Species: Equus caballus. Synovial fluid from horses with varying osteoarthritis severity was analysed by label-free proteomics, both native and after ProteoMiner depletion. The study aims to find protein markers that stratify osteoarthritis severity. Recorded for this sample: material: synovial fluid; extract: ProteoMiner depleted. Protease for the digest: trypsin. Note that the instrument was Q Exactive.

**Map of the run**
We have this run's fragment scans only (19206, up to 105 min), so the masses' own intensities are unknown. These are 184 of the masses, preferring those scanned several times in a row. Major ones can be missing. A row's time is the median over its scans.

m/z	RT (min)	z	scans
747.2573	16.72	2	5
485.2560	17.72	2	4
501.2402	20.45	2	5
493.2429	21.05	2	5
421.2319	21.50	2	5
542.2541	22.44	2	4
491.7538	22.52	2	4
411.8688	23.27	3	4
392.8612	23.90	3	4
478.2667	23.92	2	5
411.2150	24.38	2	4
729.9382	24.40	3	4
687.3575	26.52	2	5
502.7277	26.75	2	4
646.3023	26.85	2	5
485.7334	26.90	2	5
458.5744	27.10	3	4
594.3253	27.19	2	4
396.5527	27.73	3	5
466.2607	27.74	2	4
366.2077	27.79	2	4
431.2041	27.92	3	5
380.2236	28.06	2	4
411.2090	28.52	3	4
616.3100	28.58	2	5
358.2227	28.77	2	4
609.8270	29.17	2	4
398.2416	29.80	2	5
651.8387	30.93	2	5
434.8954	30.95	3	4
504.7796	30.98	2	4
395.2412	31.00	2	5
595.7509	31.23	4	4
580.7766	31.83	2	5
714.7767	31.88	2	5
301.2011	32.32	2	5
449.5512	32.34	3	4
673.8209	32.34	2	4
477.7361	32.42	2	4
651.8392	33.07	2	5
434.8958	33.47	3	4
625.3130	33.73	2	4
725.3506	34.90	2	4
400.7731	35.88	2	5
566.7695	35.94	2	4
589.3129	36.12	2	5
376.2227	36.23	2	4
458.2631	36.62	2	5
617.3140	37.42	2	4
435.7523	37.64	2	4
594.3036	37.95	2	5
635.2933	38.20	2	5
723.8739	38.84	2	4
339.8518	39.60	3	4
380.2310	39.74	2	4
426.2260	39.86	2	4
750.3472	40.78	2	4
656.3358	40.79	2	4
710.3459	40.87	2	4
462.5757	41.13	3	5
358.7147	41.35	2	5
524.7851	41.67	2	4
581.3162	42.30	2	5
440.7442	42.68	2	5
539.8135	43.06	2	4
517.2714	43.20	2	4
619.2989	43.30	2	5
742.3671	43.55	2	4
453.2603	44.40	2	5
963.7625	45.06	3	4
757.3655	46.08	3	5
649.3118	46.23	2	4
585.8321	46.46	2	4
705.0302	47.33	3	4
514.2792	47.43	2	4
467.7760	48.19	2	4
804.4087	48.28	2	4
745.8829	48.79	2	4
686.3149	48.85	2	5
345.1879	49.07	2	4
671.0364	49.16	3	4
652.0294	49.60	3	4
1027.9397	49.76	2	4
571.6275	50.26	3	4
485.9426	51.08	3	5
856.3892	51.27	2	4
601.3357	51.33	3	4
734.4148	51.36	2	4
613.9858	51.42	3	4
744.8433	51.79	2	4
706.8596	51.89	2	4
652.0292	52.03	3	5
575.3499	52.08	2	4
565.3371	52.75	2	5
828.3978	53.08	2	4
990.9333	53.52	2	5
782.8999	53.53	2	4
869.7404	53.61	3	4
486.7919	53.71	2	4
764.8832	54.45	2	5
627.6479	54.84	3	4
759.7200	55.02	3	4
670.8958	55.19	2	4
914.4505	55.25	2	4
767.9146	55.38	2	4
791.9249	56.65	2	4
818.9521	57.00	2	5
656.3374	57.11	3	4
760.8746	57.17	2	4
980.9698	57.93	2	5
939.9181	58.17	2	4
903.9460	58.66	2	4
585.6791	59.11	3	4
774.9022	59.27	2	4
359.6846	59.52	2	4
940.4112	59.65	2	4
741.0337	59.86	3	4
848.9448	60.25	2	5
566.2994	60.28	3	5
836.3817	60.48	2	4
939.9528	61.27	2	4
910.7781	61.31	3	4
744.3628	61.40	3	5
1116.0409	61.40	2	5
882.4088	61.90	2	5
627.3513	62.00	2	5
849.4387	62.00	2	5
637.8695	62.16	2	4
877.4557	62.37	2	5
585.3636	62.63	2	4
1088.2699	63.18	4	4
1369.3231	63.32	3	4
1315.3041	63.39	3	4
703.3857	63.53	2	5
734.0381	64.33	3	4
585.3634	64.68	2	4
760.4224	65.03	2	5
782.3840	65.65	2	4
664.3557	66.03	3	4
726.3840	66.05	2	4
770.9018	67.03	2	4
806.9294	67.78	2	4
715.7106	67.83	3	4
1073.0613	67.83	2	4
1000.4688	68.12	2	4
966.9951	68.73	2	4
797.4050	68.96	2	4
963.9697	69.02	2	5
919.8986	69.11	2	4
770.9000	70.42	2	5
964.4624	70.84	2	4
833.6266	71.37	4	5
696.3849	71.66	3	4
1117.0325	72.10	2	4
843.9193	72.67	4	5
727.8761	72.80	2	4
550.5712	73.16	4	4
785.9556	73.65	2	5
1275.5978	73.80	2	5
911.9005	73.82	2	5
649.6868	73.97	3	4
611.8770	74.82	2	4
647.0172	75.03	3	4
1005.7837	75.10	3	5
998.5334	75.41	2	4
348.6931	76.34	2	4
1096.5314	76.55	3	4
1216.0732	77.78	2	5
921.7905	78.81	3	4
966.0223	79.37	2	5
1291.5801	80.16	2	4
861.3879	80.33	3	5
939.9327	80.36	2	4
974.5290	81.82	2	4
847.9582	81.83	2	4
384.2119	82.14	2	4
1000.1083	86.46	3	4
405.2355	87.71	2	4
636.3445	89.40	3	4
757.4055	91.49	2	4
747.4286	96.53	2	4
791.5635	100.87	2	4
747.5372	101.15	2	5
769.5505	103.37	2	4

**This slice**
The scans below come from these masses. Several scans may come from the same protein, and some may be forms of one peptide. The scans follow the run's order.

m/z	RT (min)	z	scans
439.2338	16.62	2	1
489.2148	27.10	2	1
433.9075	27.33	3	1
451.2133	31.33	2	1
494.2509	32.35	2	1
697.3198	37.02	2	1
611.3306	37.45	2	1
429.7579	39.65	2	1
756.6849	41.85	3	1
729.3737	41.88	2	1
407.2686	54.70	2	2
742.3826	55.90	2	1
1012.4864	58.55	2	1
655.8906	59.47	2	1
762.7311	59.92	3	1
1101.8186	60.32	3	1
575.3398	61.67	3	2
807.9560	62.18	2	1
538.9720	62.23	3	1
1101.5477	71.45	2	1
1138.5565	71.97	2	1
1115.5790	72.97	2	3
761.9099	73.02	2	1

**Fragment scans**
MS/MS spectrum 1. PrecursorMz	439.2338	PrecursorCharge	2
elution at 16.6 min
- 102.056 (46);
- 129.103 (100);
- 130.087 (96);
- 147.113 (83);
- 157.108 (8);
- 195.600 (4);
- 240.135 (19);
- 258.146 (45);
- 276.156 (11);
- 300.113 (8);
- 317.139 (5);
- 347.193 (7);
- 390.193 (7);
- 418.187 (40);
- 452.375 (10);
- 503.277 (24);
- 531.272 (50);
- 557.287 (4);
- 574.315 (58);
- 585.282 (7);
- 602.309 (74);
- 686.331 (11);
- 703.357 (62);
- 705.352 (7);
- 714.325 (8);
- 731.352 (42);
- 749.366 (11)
Peak annotations: 129.103 -> y1-H2O | 130.087 -> y1-NH3 | 147.113 -> y1 | 602.309 -> b5 | 703.357 -> a6 | 574.315 -> a5 | 531.272 -> b4 | 102.056 -> immonium E | 258.146 -> y2-H2O | 731.352 -> b6 | 418.187 -> b3 | 503.277 -> a4 | 276.156 -> y2 | 714.325 -> b6-NH3 | 300.113 -> b2-NH3 | 390.193 -> a3 | 585.282 -> b5-NH3 | 347.193 -> y3 | 317.139 -> b2
Top candidate: RC[+57.0215]TLAEK
Estimated confidence: secure, 98%

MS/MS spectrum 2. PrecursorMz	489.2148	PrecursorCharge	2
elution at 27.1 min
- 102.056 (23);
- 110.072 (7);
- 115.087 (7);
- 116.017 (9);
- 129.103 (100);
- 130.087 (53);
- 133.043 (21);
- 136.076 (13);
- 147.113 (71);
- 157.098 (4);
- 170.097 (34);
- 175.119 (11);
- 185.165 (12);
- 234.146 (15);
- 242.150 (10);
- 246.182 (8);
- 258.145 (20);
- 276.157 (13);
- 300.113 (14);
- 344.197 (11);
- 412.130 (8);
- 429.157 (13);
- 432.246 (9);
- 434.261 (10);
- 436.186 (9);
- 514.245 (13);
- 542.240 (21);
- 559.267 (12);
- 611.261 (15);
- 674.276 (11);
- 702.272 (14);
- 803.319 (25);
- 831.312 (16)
Peak annotations: 129.103 -> y1-H2O | 147.113 -> y1 | 130.087 -> y1-NH3 | 803.319 -> a6 | 102.056 -> immonium E | 542.240 -> b4 | 133.043 -> immonium C(cam) | 258.145 -> y2-H2O | 831.312 -> b6 | 702.272 -> b5 | 300.113 -> b2 | 429.157 -> b3 | 514.245 -> a4 | 276.157 -> y2 | 559.267 -> internal RELC[+57.0215] | 674.276 -> a5 | 436.186 -> y3 | 116.017 -> a1 | 412.130 -> b3-NH3
Top candidate: C[+39.9949]RELC[+57.0215]EK
Estimated confidence: favoured, 75%

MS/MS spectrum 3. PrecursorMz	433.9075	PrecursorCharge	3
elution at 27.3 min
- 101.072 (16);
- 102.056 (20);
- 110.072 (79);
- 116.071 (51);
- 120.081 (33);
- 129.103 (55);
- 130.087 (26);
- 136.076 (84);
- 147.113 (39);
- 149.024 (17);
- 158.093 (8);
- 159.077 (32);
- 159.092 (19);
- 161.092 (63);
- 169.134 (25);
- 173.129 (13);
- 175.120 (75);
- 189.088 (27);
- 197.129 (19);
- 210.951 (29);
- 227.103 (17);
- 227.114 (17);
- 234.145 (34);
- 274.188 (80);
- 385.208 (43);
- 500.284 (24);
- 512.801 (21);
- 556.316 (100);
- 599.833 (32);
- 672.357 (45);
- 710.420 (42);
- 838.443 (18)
Peak annotations: 556.316 -> y10^2 | 274.188 -> y2 | 175.120 -> y1 | 161.092 -> a2 | 710.420 -> y6 | 599.833 -> y11^2 | 189.088 -> b2 | 500.284 -> y4 | 512.801 -> y9^2 | 102.056 -> immonium E | 158.093 -> y1-NH3
Top candidate: TSSASRPLPEVR
Estimated confidence: secure, 99%

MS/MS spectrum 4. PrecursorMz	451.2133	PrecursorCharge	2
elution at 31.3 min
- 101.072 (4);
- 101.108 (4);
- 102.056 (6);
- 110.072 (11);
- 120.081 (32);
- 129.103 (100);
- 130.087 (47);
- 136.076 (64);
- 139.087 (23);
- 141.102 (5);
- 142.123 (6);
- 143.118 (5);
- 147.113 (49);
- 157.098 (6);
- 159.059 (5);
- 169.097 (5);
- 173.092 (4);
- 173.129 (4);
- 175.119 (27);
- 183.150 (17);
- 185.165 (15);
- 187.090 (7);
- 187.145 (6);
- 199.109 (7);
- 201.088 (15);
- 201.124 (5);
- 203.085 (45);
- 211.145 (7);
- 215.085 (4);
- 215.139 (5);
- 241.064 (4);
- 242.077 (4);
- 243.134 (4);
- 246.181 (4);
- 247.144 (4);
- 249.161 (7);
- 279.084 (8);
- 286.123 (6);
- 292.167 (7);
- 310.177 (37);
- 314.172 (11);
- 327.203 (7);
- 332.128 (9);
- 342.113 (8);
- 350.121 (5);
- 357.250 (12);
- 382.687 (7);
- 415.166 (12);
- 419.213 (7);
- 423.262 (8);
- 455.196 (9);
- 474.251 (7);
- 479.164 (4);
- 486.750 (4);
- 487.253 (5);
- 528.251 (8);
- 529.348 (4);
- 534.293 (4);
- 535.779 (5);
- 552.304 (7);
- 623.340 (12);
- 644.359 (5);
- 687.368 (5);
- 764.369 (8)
Peak annotations: 129.103 -> y1-H2O | 136.076 -> immonium Y | 147.113 -> y1 | 130.087 -> y1-NH3 | 310.177 -> y2 | 415.166 -> b4-CH4SO | 623.340 -> y5 | 314.172 -> internal AEI | 332.128 -> internal MAE | 279.084 -> b2 | 528.251 -> b5-CH4SO | 423.262 -> y3 | 419.213 -> p-CH4SO^2 | 292.167 -> y2-H2O | 552.304 -> y4 | 102.056 -> immonium E | 286.123 -> b3-CH4SO | 350.121 -> b3 | 534.293 -> y4-H2O | 479.164 -> b4 | 101.108 -> immonium K | 215.085 -> b2-CH4SO
Top candidate: M[+15.9949]MAEIYK
Estimated confidence: probable, 85%
Also possible: MM[+15.9949]AEIYK [outside chance, 15%]

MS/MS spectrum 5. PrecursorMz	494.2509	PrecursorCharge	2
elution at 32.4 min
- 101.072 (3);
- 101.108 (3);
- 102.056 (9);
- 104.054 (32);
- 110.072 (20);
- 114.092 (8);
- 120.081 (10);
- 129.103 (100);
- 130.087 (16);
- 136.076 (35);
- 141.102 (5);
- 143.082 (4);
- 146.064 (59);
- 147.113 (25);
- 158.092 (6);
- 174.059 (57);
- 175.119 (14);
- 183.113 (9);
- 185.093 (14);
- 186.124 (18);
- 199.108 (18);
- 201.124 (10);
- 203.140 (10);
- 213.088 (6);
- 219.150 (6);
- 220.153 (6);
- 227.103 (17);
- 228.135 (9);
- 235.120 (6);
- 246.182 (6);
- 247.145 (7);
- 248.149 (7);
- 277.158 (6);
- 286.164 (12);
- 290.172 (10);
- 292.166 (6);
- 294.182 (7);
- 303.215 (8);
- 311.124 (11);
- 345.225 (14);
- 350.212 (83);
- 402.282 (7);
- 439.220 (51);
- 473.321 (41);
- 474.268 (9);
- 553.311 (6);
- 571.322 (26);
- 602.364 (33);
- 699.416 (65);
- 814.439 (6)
Peak annotations: 129.103 -> y1-H2O | 350.212 -> y6^2 | 699.416 -> y6 | 146.064 -> a1 | 174.059 -> b1 | 473.321 -> y4 | 602.364 -> y5 | 104.054 -> immonium M | 147.113 -> y1 | 199.108 -> internal PE-CO | 227.103 -> internal PE | 130.087 -> y1-NH3 | 185.093 -> internal DP-CO | 102.056 -> immonium E | 303.215 -> y2 | 402.282 -> y3 | 553.311 -> internal PEAVR | 213.088 -> internal DP | 814.439 -> y7 | 101.108 -> immonium K
Top candidate: [+42.0106]-MDPEAVRK
Estimated confidence: secure, 99%

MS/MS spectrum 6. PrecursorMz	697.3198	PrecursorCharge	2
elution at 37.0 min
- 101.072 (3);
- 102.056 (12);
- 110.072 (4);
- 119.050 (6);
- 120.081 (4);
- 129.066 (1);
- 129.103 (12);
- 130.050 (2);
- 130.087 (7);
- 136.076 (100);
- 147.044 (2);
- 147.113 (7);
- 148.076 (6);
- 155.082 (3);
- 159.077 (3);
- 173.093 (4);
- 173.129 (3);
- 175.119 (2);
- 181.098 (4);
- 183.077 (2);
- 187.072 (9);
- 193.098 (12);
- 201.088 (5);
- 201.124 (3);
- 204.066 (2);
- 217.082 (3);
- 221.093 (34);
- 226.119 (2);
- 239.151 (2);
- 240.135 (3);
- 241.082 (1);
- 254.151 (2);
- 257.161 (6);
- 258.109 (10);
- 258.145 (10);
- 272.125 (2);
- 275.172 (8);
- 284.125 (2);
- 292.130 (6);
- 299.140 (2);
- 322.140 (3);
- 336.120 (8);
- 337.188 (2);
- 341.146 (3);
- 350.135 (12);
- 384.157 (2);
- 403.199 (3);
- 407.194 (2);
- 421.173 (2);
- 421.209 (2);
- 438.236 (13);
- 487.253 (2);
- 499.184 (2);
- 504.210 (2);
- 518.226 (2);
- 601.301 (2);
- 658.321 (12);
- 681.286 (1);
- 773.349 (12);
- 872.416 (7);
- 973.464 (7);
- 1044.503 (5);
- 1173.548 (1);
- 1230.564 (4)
Peak annotations: 136.076 -> immonium Y | 221.093 -> b2 | 438.236 -> y3 | 350.135 -> b3 | 129.103 -> y1-H2O | 102.056 -> immonium E | 658.321 -> y5 | 193.098 -> a2 | 773.349 -> y6 | 258.145 -> y2-NH3 | 258.109 -> internal GEA | 187.072 -> internal GE | 336.120 -> internal DGY | 275.172 -> y2 | 973.464 -> y8 | 872.416 -> y7 | 147.113 -> y1 | 130.087 -> y1-NH3 | 292.130 -> internal YQ | 257.161 -> y2-H2O | 201.088 -> internal EA | 1044.503 -> y9 | 173.093 -> internal AT | 1230.564 -> y11 | 101.072 -> immonium Q | 322.140 -> a3 | 173.129 -> internal TV-CO | 159.077 -> internal GE-CO | 201.124 -> internal TV | 155.082 -> internal AT-H2O | 421.173 -> b4 | 499.184 -> internal DGYY | 504.210 -> b5-H2O | 384.157 -> internal GYY | 272.125 -> internal VDG | 183.077 -> internal EA-H2O | 601.301 -> y4 | 421.209 -> y3-NH3 | 1173.548 -> y10
Top candidate: YGEATVDGYYQK
Estimated confidence: secure, 99%

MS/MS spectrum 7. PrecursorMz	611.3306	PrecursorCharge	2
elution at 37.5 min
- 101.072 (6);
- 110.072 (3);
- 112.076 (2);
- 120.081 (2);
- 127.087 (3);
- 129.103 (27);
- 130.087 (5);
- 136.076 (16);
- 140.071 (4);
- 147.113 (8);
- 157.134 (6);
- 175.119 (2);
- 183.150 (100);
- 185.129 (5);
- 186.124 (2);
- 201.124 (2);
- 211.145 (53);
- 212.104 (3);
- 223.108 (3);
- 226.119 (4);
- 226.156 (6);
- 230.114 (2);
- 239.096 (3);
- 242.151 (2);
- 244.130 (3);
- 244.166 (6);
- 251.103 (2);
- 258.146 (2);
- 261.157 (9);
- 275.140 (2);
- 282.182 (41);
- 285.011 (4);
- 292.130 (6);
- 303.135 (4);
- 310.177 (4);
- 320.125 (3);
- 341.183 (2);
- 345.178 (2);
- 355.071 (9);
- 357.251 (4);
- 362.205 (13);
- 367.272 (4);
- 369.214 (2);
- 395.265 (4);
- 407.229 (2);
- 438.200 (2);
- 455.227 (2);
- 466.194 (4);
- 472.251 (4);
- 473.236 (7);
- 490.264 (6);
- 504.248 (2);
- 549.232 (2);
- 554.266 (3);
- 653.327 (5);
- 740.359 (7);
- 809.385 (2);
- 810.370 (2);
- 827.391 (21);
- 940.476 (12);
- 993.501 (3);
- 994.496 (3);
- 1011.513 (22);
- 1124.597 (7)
Peak annotations: 183.150 -> a2 | 211.145 -> b2 | 282.182 -> b3 | 129.103 -> y1-H2O | 1011.513 -> y9 | 827.391 -> y7 | 136.076 -> immonium Y | 362.205 -> y3 | 940.476 -> y8 | 261.157 -> y2 | 147.113 -> y1 | 740.359 -> y6 | 1124.597 -> y10 | 473.236 -> y4-NH3 | 490.264 -> y4 | 292.130 -> internal YQ | 101.072 -> immonium Q | 157.134 -> internal LA-CO | 130.087 -> y1-NH3 | 653.327 -> y5 | 185.129 -> internal LA | 367.272 -> a4 | 472.251 -> y4-H2O | 395.265 -> b4 | 466.194 -> internal SSYQ | 223.108 -> internal SY-CO | 212.104 -> internal QT-H2O | 994.496 -> y9-NH3 | 244.130 -> y2-NH3 | 993.501 -> y9-H2O | 201.124 -> internal LS | 230.114 -> internal QT | 251.103 -> internal SY | 809.385 -> y7-H2O | 345.178 -> y3-NH3 | 810.370 -> y7-NH3
Top candidate: PLALSSYQTNK
Estimated confidence: secure, 99%

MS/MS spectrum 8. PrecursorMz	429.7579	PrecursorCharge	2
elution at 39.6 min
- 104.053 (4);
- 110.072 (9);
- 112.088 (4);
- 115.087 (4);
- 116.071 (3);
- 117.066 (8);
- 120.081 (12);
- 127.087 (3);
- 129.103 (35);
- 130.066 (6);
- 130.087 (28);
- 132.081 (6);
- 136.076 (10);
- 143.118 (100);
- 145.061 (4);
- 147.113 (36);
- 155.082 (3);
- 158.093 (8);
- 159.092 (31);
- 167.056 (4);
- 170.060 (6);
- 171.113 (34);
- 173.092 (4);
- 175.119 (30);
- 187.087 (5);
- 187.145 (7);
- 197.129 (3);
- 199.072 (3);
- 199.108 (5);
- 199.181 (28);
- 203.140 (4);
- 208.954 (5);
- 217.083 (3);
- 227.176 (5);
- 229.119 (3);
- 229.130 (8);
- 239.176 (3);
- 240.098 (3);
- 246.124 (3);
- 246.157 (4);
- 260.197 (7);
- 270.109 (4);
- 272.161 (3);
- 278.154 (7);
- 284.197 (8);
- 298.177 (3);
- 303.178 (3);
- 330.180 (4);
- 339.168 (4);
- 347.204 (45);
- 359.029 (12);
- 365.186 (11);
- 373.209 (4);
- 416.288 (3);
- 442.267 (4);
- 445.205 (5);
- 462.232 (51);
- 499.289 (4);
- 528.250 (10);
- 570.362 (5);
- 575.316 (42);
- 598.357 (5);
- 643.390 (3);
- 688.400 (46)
Peak annotations: 143.118 -> a2 | 462.232 -> y4 | 688.400 -> y6 | 347.204 -> y3 | 575.316 -> y5 | 171.113 -> b2 | 175.119 -> y1 | 199.181 -> internal IL-CO | 229.130 -> y2-NH3 | 284.197 -> b3 | 158.093 -> y1-NH3 | 445.205 -> y4-NH3 | 227.176 -> internal IL | 173.092 -> internal TA | 330.180 -> y3-NH3 | 246.157 -> y2 | 112.088 -> immonium R-NH3 | 229.119 -> internal ID | 199.072 -> internal DT-H2O | 217.083 -> internal DT | 155.082 -> internal TA-H2O
Top candidate: GILIDTAR
Estimated confidence: secure, 98%

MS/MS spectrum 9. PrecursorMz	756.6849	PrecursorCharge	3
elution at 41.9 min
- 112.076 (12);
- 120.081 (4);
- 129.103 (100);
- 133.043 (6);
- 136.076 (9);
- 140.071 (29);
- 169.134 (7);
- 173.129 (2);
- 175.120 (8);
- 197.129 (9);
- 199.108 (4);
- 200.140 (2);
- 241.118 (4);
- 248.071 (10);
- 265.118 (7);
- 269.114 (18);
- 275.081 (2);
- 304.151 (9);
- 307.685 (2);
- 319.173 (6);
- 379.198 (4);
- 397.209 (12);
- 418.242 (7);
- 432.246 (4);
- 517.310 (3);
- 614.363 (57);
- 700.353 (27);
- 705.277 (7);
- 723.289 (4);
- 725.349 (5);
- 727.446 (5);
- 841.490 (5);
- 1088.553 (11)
Peak annotations: 614.363 -> y6 | 1088.553 -> y10 | 136.076 -> immonium Y | 175.120 -> y1 | 418.242 -> y4 | 265.118 -> a2 | 705.277 -> b5-H2O | 133.043 -> immonium C(cam) | 319.173 -> y3 | 841.490 -> y8 | 727.446 -> y7 | 723.289 -> b5 | 517.310 -> y5 | 307.685 -> y6^2
Top candidate: EYC[+57.0215]RNPC[+57.0215]TVSC[+57.0215]NIPVVSGR
Estimated confidence: secure, 99%

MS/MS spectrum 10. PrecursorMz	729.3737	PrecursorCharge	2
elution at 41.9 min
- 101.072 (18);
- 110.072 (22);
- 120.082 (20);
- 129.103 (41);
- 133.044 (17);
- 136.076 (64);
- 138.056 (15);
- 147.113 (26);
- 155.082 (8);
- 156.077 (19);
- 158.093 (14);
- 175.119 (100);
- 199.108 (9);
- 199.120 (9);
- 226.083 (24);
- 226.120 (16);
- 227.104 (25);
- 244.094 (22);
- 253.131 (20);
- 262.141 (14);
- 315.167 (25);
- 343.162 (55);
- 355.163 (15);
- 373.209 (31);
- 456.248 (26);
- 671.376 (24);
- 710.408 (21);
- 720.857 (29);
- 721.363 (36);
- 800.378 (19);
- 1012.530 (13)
Peak annotations: no assignments
Top candidate: no confident match

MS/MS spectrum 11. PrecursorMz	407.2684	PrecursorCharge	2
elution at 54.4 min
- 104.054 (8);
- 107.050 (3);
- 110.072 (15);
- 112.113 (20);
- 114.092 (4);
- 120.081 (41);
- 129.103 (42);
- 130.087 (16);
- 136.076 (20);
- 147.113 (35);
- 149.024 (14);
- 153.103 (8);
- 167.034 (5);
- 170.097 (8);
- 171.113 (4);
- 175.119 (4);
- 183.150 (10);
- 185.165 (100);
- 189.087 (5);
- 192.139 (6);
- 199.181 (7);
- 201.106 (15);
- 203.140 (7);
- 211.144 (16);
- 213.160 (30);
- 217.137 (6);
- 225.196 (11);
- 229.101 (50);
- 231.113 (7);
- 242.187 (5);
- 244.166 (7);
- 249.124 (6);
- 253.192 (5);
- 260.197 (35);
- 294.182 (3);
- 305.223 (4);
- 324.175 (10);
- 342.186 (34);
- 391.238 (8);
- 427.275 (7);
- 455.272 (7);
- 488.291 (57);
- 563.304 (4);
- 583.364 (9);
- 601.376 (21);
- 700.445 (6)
Peak annotations: 185.165 -> a2 | 488.291 -> y4 | 229.101 -> internal PM | 129.103 -> y1-H2O | 260.197 -> y2 | 147.113 -> y1 | 342.186 -> internal LPM | 213.160 -> b2 | 601.376 -> y5 | 130.087 -> y1-NH3 | 211.144 -> internal LP | 201.106 -> internal PM-CO | 183.150 -> internal LP-CO | 104.054 -> immonium M | 391.238 -> y3 | 455.272 -> internal LPMI | 700.445 -> y6 | 242.187 -> y2-H2O
Top candidate: LVLPMIK
Estimated confidence: secure, 99%

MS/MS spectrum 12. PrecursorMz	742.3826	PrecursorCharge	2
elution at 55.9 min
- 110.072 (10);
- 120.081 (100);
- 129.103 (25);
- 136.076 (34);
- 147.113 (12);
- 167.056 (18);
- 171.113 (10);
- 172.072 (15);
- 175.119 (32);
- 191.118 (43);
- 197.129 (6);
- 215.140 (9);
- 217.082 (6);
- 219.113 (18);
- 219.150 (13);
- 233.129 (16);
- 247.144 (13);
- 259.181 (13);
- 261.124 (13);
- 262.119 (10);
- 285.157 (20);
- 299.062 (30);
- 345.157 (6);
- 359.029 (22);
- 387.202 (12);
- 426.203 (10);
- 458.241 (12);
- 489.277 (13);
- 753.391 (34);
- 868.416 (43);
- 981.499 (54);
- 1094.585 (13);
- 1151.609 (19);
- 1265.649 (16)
Peak annotations: 120.081 -> immonium F | 981.499 -> y8 | 868.416 -> y7 | 191.118 -> a2 | 753.391 -> y6 | 136.076 -> immonium Y | 175.119 -> y1 | 285.157 -> internal NGL | 1151.609 -> y10 | 219.113 -> b2 | 1265.649 -> y11 | 172.072 -> internal NG | 1094.585 -> y9 | 489.277 -> y4 | 426.203 -> y7-NH3^2 | 262.119 -> internal FN | 171.113 -> internal GL | 217.082 -> internal DT
Top candidate: AFNGLLDTYSVQR
Estimated confidence: secure, 99%

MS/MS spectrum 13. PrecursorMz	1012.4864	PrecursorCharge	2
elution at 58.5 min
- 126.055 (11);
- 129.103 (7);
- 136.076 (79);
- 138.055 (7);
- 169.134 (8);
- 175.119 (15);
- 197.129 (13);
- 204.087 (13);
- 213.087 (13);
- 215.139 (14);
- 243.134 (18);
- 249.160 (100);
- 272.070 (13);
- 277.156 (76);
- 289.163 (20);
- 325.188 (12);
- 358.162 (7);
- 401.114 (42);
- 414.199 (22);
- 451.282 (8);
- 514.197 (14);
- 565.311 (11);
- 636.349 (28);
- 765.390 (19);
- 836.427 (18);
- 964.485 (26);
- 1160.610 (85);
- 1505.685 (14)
Peak annotations: 249.160 -> a2 | 1160.610 -> y10 | 136.076 -> immonium Y | 277.156 -> b2 | 636.349 -> y5 | 964.485 -> y8 | 289.163 -> y2 | 765.390 -> y6 | 243.134 -> internal LE | 836.427 -> y7 | 175.119 -> y1 | 215.139 -> internal LE-CO | 1505.685 -> y13 | 213.087 -> internal DP | 197.129 -> internal PV | 325.188 -> internal PVQ | 565.311 -> y4 | 169.134 -> internal PV-CO | 358.162 -> internal LED
Top candidate: LYLEDDDPVQAEAYINR
Estimated confidence: secure, 99%

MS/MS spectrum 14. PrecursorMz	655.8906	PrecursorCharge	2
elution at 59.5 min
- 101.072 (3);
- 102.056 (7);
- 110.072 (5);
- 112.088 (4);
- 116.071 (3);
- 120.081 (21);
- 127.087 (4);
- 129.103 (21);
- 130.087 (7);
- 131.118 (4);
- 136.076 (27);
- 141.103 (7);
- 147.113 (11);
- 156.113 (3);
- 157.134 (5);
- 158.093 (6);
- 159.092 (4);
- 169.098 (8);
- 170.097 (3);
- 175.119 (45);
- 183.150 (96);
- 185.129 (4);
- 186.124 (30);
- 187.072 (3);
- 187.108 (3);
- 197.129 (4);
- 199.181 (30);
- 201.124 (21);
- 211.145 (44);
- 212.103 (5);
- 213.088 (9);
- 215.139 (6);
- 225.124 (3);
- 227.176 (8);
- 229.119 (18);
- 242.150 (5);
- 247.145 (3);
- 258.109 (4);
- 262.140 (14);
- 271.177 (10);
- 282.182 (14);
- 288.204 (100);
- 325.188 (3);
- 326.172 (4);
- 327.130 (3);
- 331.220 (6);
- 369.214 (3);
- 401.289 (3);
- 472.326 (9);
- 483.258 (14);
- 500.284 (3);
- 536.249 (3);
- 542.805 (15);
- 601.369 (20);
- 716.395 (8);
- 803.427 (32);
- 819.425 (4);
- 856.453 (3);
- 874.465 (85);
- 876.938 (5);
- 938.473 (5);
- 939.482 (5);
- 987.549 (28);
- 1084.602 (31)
Peak annotations: 288.204 -> y2 | 183.150 -> internal LP-CO | 874.465 -> y8 | 175.119 -> y1 | 211.145 -> internal LP | 803.427 -> y7 | 1084.602 -> y10 | 199.181 -> a2 | 987.549 -> y9 | 601.369 -> y5 | 542.805 -> y10^2 | 282.182 -> internal PLA | 271.177 -> y2-NH3 | 472.326 -> y4 | 227.176 -> b2 | 716.395 -> y6 | 102.056 -> immonium E | 158.093 -> y1-NH3 | 157.134 -> internal LA-CO | 185.129 -> internal LA | 112.088 -> immonium R-NH3 | 856.453 -> y8-H2O | 401.289 -> y3 | 369.214 -> internal PLAS
Top candidate: LLPLASDEALIR
Estimated confidence: secure, 99%

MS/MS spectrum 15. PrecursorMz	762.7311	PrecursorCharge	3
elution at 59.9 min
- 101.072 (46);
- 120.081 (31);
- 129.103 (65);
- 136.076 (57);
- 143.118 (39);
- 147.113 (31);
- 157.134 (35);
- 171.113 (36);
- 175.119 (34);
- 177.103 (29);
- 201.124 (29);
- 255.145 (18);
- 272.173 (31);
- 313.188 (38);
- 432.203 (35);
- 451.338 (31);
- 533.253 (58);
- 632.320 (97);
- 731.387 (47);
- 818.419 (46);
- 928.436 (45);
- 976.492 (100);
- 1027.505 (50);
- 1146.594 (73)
Peak annotations: 976.492 -> y9 | 632.320 -> y5 | 1146.594 -> y11 | 533.253 -> y4 | 1027.505 -> b10 | 731.387 -> y6 | 101.072 -> immonium Q | 818.419 -> y7 | 928.436 -> b9 | 143.118 -> internal IG-CO | 313.188 -> b3 | 171.113 -> internal IG | 432.203 -> y3 | 157.134 -> a2 | 175.119 -> y1 | 272.173 -> y2 | 201.124 -> internal VT | 255.145 -> y2-NH3
Top candidate: LAQEGSEVNVIGIGTSVVTC[+57.0215]PR
Estimated confidence: secure, 99%

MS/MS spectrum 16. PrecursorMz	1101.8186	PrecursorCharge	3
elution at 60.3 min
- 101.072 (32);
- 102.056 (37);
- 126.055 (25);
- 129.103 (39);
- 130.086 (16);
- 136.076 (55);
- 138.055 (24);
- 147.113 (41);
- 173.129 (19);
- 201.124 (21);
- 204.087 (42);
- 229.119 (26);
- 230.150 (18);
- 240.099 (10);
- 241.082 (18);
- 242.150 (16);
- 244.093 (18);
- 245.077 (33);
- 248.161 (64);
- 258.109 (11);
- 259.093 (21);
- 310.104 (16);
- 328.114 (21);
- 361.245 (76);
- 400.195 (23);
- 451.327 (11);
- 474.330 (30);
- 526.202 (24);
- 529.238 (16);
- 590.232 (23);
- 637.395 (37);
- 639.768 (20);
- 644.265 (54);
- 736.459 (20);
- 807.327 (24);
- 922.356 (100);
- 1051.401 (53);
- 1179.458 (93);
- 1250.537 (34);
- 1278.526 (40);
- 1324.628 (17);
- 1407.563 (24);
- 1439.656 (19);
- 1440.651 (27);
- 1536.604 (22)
Peak annotations: 922.356 -> b7 | 1179.458 -> b9 | 361.245 -> y3 | 248.161 -> y2 | 136.076 -> immonium Y | 644.265 -> b5 | 1051.401 -> b8 | 147.113 -> y1 | 1278.526 -> b10 | 129.103 -> y1-H2O | 637.395 -> y5 | 102.056 -> immonium E | 1250.537 -> a10 | 245.077 -> internal DE | 101.072 -> immonium Q | 474.330 -> y4 | 1440.651 -> y12+i | 229.119 -> internal VE | 526.202 -> b8^2 | 1407.563 -> b11 | 807.327 -> b6 | 590.232 -> b9^2 | 400.195 -> b3 | 1536.604 -> b12 | 201.124 -> internal SL | 259.093 -> internal EE | 736.459 -> y6 | 639.768 -> b10^2 | 173.129 -> internal SL-CO | 1439.656 -> y12 | 230.150 -> y2-H2O | 244.093 -> internal QD | 241.082 -> internal EE-H2O | 1324.628 -> y11 | 242.150 -> internal LQ | 529.238 -> b4 | 130.086 -> y1-NH3 | 258.109 -> internal EQ | 240.099 -> internal EQ-H2O
Top candidate: RQDEDYDEQVEESLQDEDDNDVYILTK
Estimated confidence: secure, 99%

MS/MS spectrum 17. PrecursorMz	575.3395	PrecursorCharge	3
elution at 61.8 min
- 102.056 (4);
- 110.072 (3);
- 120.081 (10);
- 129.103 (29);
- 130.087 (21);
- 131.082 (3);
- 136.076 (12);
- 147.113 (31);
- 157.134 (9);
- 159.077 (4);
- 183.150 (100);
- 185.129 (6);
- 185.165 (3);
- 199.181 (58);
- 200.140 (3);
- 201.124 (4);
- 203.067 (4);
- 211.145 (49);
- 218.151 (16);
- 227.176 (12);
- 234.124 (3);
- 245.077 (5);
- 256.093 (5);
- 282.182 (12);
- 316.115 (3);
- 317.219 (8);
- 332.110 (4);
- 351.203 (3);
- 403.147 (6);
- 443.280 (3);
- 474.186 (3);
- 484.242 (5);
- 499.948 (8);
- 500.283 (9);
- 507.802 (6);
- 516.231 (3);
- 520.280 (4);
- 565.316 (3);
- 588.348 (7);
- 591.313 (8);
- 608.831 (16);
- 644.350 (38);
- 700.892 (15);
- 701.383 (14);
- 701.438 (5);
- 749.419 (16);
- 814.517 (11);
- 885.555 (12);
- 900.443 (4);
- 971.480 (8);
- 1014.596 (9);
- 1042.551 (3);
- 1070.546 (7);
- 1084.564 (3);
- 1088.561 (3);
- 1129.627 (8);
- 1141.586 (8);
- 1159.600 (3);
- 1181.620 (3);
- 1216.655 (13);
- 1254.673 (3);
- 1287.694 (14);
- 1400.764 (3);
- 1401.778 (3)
Against scan 14, the neutral mass is about 413.23 Da heavier. Shared peaks include scan 14's b2. Shifted by that mass: that scan's y1 to 588.348 (y5 here), y2 to 701.438 (y6 here), y3 to 814.517 (y7 here), y4 to 885.555 (y8 here), y5 to 1014.596 (y9 here).
Peak annotations: 183.150 -> internal LP-CO | 199.181 -> a2 | 211.145 -> internal LP | 644.350 -> y12^2 | 147.113 -> y1 | 129.103 -> y1-H2O | 130.087 -> y1-NH3 | 608.831 -> y11^2 | 749.419 -> y14^2 | 218.151 -> y2 | 700.892 -> y13^2 | 1287.694 -> y12 | 1216.655 -> y11 | 227.176 -> b2 | 885.555 -> y8 | 282.182 -> internal PLA | 814.517 -> y7 | 1014.596 -> y9 | 500.283 -> y14^3+i | 157.134 -> internal LA-CO | 317.219 -> y3 | 1129.627 -> y10 | 499.948 -> y14^3 | 588.348 -> y5 | 403.147 -> internal ASDE | 507.802 -> y9^2 | 185.129 -> internal LA | 484.242 -> internal PLASD | 245.077 -> internal DE | 701.438 -> y6 | 201.124 -> y2-NH3 | 159.077 -> internal AS | 332.110 -> internal SDE | 203.067 -> internal SD | 102.056 -> immonium E | 131.082 -> internal AS-CO | 565.316 -> y10^2 | 200.140 -> y2-H2O | 443.280 -> y8^2 | 316.115 -> internal DEA
Top candidate: LLPLASDEALIRDVAK
Estimated confidence: secure, 99%

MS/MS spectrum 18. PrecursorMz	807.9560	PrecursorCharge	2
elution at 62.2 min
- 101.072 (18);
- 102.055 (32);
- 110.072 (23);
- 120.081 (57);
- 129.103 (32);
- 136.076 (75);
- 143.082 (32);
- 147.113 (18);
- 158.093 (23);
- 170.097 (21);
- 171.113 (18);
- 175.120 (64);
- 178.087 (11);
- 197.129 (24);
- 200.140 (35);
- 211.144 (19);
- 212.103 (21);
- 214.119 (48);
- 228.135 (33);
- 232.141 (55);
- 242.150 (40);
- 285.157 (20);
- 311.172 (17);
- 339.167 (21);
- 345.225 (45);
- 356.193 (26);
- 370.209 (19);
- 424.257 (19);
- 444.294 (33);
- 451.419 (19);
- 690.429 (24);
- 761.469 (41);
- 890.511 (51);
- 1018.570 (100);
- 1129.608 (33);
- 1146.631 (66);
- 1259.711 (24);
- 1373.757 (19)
Peak annotations: 1018.570 -> y9 | 1146.631 -> y10 | 175.120 -> y1 | 120.081 -> immonium F | 232.141 -> y2 | 890.511 -> y8 | 214.119 -> internal VN | 345.225 -> y3 | 761.469 -> y7 | 242.150 -> b3 | 200.140 -> internal NL-CO | 444.294 -> y4 | 228.135 -> internal NL | 1129.608 -> y10-NH3 | 143.082 -> b2 | 102.055 -> immonium E | 356.193 -> b4 | 1259.711 -> y11 | 690.429 -> y6 | 158.093 -> y1-NH3 | 339.167 -> b4-NH3 | 285.157 -> internal AVN | 1373.757 -> y12 | 370.209 -> internal LQQ | 101.072 -> immonium Q | 171.113 -> internal AV
Top candidate: AAVNLQQEAFVVIGR
Estimated confidence: secure, 99%

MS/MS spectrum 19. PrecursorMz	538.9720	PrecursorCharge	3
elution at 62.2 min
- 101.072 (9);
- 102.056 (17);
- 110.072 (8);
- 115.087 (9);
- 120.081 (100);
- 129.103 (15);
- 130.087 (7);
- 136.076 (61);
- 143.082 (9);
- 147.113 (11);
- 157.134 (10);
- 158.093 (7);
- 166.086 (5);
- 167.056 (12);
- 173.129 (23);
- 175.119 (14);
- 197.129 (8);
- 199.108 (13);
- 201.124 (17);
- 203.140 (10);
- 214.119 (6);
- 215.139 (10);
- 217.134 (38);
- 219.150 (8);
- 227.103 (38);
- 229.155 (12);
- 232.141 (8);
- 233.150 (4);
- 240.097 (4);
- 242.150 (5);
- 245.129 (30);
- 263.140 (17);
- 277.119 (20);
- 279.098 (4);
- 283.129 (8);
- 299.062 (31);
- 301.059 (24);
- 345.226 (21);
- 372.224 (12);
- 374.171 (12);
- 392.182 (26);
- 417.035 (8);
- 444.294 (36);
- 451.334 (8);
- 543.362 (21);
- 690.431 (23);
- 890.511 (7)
The same neutral mass as scan 18, at another charge and at about the same time. Shared peaks include scan 18's b2, b3, y1, y2, y3, y4, y6 and y8.
Peak annotations: 120.081 -> immonium F | 444.294 -> y4 | 690.431 -> y6 | 543.362 -> y5 | 345.226 -> y3 | 102.056 -> immonium E | 175.119 -> y1 | 101.072 -> immonium Q | 115.087 -> a2 | 143.082 -> b2 | 232.141 -> y2 | 890.511 -> y8 | 158.093 -> y1-NH3 | 242.150 -> b3
Top candidate: AAVNLQQEAFVVIGR
Estimated confidence: secure, 99%

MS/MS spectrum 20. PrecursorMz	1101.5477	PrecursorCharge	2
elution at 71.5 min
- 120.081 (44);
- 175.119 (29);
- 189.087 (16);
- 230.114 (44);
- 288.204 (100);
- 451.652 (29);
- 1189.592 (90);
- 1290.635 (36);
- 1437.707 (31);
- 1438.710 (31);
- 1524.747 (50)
Peak annotations: 288.204 -> y2 | 1189.592 -> y10 | 1524.747 -> y13 | 230.114 -> internal TQ | 120.081 -> immonium F | 1290.635 -> y11 | 1437.707 -> y12 | 1438.710 -> y12+i | 175.119 -> y1 | 189.087 -> b2
Top candidate: TSTQFLSFTPTLIC[+57.0215]SDDLR
Estimated confidence: probable, 90%

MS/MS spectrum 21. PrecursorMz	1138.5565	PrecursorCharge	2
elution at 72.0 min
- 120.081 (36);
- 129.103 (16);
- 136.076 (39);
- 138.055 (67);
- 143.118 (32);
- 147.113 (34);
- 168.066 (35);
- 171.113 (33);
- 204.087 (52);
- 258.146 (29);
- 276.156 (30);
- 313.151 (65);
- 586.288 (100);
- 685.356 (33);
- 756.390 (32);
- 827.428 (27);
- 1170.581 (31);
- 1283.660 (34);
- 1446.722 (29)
Peak annotations: 586.288 -> y4 | 313.151 -> internal PTN | 136.076 -> immonium Y | 120.081 -> immonium F | 1283.660 -> y11 | 147.113 -> y1 | 171.113 -> b2 | 685.356 -> y5 | 756.390 -> y6 | 143.118 -> a2 | 1170.581 -> y10 | 276.156 -> y2 | 1446.722 -> y12 | 258.146 -> a3 | 827.428 -> y7 | 129.103 -> y1-H2O
Top candidate: GLDPTNMTYLTNQAAVYFEK
Estimated confidence: secure, 99%

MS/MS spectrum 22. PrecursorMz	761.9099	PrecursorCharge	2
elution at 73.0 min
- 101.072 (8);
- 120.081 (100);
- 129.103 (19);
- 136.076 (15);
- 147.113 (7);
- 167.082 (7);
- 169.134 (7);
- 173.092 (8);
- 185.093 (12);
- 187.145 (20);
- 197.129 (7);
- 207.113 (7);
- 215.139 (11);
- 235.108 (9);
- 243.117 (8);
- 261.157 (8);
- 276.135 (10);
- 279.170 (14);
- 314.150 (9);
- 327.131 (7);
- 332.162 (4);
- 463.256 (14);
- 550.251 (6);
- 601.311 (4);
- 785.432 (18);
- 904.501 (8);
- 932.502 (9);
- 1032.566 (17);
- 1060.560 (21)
Peak annotations: 120.081 -> immonium F | 1060.560 -> b9 | 785.432 -> b7 | 1032.566 -> a9 | 463.256 -> y4 | 279.170 -> y2 | 185.093 -> internal PS | 276.135 -> internal FQ | 314.150 -> internal PSF-H2O | 932.502 -> b8 | 235.108 -> internal SF | 101.072 -> immonium Q | 904.501 -> y8-H2O | 207.113 -> internal SF-CO | 167.082 -> internal PS-H2O | 601.311 -> b5 | 332.162 -> internal PSF
Top candidate: FRAPEALFQPSFL
Estimated confidence: probable, 90%

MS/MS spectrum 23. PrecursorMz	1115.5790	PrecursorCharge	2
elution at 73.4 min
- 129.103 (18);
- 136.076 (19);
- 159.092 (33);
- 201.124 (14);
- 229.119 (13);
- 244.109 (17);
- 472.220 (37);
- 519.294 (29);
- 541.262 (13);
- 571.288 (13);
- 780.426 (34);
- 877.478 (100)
Peak annotations: 877.478 -> y8 | 472.220 -> b4 | 780.426 -> y7 | 159.092 -> immonium W | 519.294 -> internal PPPNL | 244.109 -> internal WG | 201.124 -> a2 | 571.288 -> b5 | 541.262 -> internal PSDLQ | 229.119 -> b2
Top candidate: DIWGVEPSDLQIPPPNLPKD
Estimated confidence: probable, 90%

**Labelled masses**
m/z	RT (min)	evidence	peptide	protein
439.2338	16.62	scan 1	RC[+57.0215]TLAEK	CFL1
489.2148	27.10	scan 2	C[+39.9949]RELC[+57.0215]EK (uncertain)	STIP1, if the peptide is right
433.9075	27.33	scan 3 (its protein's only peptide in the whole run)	TSSASRPLPEVR	SH3PXD2B (rests on one peptide)
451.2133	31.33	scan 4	M[+15.9949]MAEIYK (site uncertain)	CTSZ
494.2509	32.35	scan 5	[+42.0106]-MDPEAVRK	PGM3
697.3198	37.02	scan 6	YGEATVDGYYQK	PGM3
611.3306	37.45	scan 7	PLALSSYQTNK	Cystatin domain-containing protein (A0A9L0TL07)
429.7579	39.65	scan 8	GILIDTAR	HEXB
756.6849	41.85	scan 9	EYC[+57.0215]RNPC[+57.0215]TVSC[+57.0215]NIPVVSGR	FGB
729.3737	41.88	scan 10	unknown	-
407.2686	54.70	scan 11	LVLPMIK	IPO5
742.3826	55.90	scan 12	AFNGLLDTYSVQR	NAPRT
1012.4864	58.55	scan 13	LYLEDDDPVQAEAYINR	COPS4
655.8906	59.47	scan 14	LLPLASDEALIR	PYGB
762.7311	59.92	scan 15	LAQEGSEVNVIGIGTSVVTC[+57.0215]PR	NAPRT
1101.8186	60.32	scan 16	RQDEDYDEQVEESLQDEDDNDVYILTK	IPO5
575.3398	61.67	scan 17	LLPLASDEALIRDVAK	PYGB
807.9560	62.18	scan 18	AAVNLQQEAFVVIGR	PGM3
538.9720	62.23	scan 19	AAVNLQQEAFVVIGR	PGM3
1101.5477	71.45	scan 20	TSTQFLSFTPTLIC[+57.0215]SDDLR	AP2A2
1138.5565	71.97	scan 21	GLDPTNMTYLTNQAAVYFEK	STIP1
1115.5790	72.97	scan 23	DIWGVEPSDLQIPPPNLPKD	PYGB
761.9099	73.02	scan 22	FRAPEALFQPSFL	a variant or close relative of ACTB

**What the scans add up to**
- Scans 5, 6, 18 and 19: 3 peptides of Phosphoacetylglucosamine mutase (PGM3, A0A9L0T763). These scans cover residues 29-36, 141-155 and 203-214 of its 570 residues.
- Scans 11 and 16: 2 peptides of Importin 5 (IPO5, F7C5S4). These scans cover residues 429-435 and 917-943 of its 1199 residues.
- Scans 12 and 15: 2 peptides of Nicotinate phosphoribosyltransferase (NAPRT, F7CTR2). These scans cover residues 258-270 and 342-363 of its 492 residues.
- Scans 14, 17 and 23: 3 peptides of Alpha-1,4 glucan phosphorylase (PYGB, F6ZD04). These scans cover residues 522-537 and 824-843 of its 843 residues.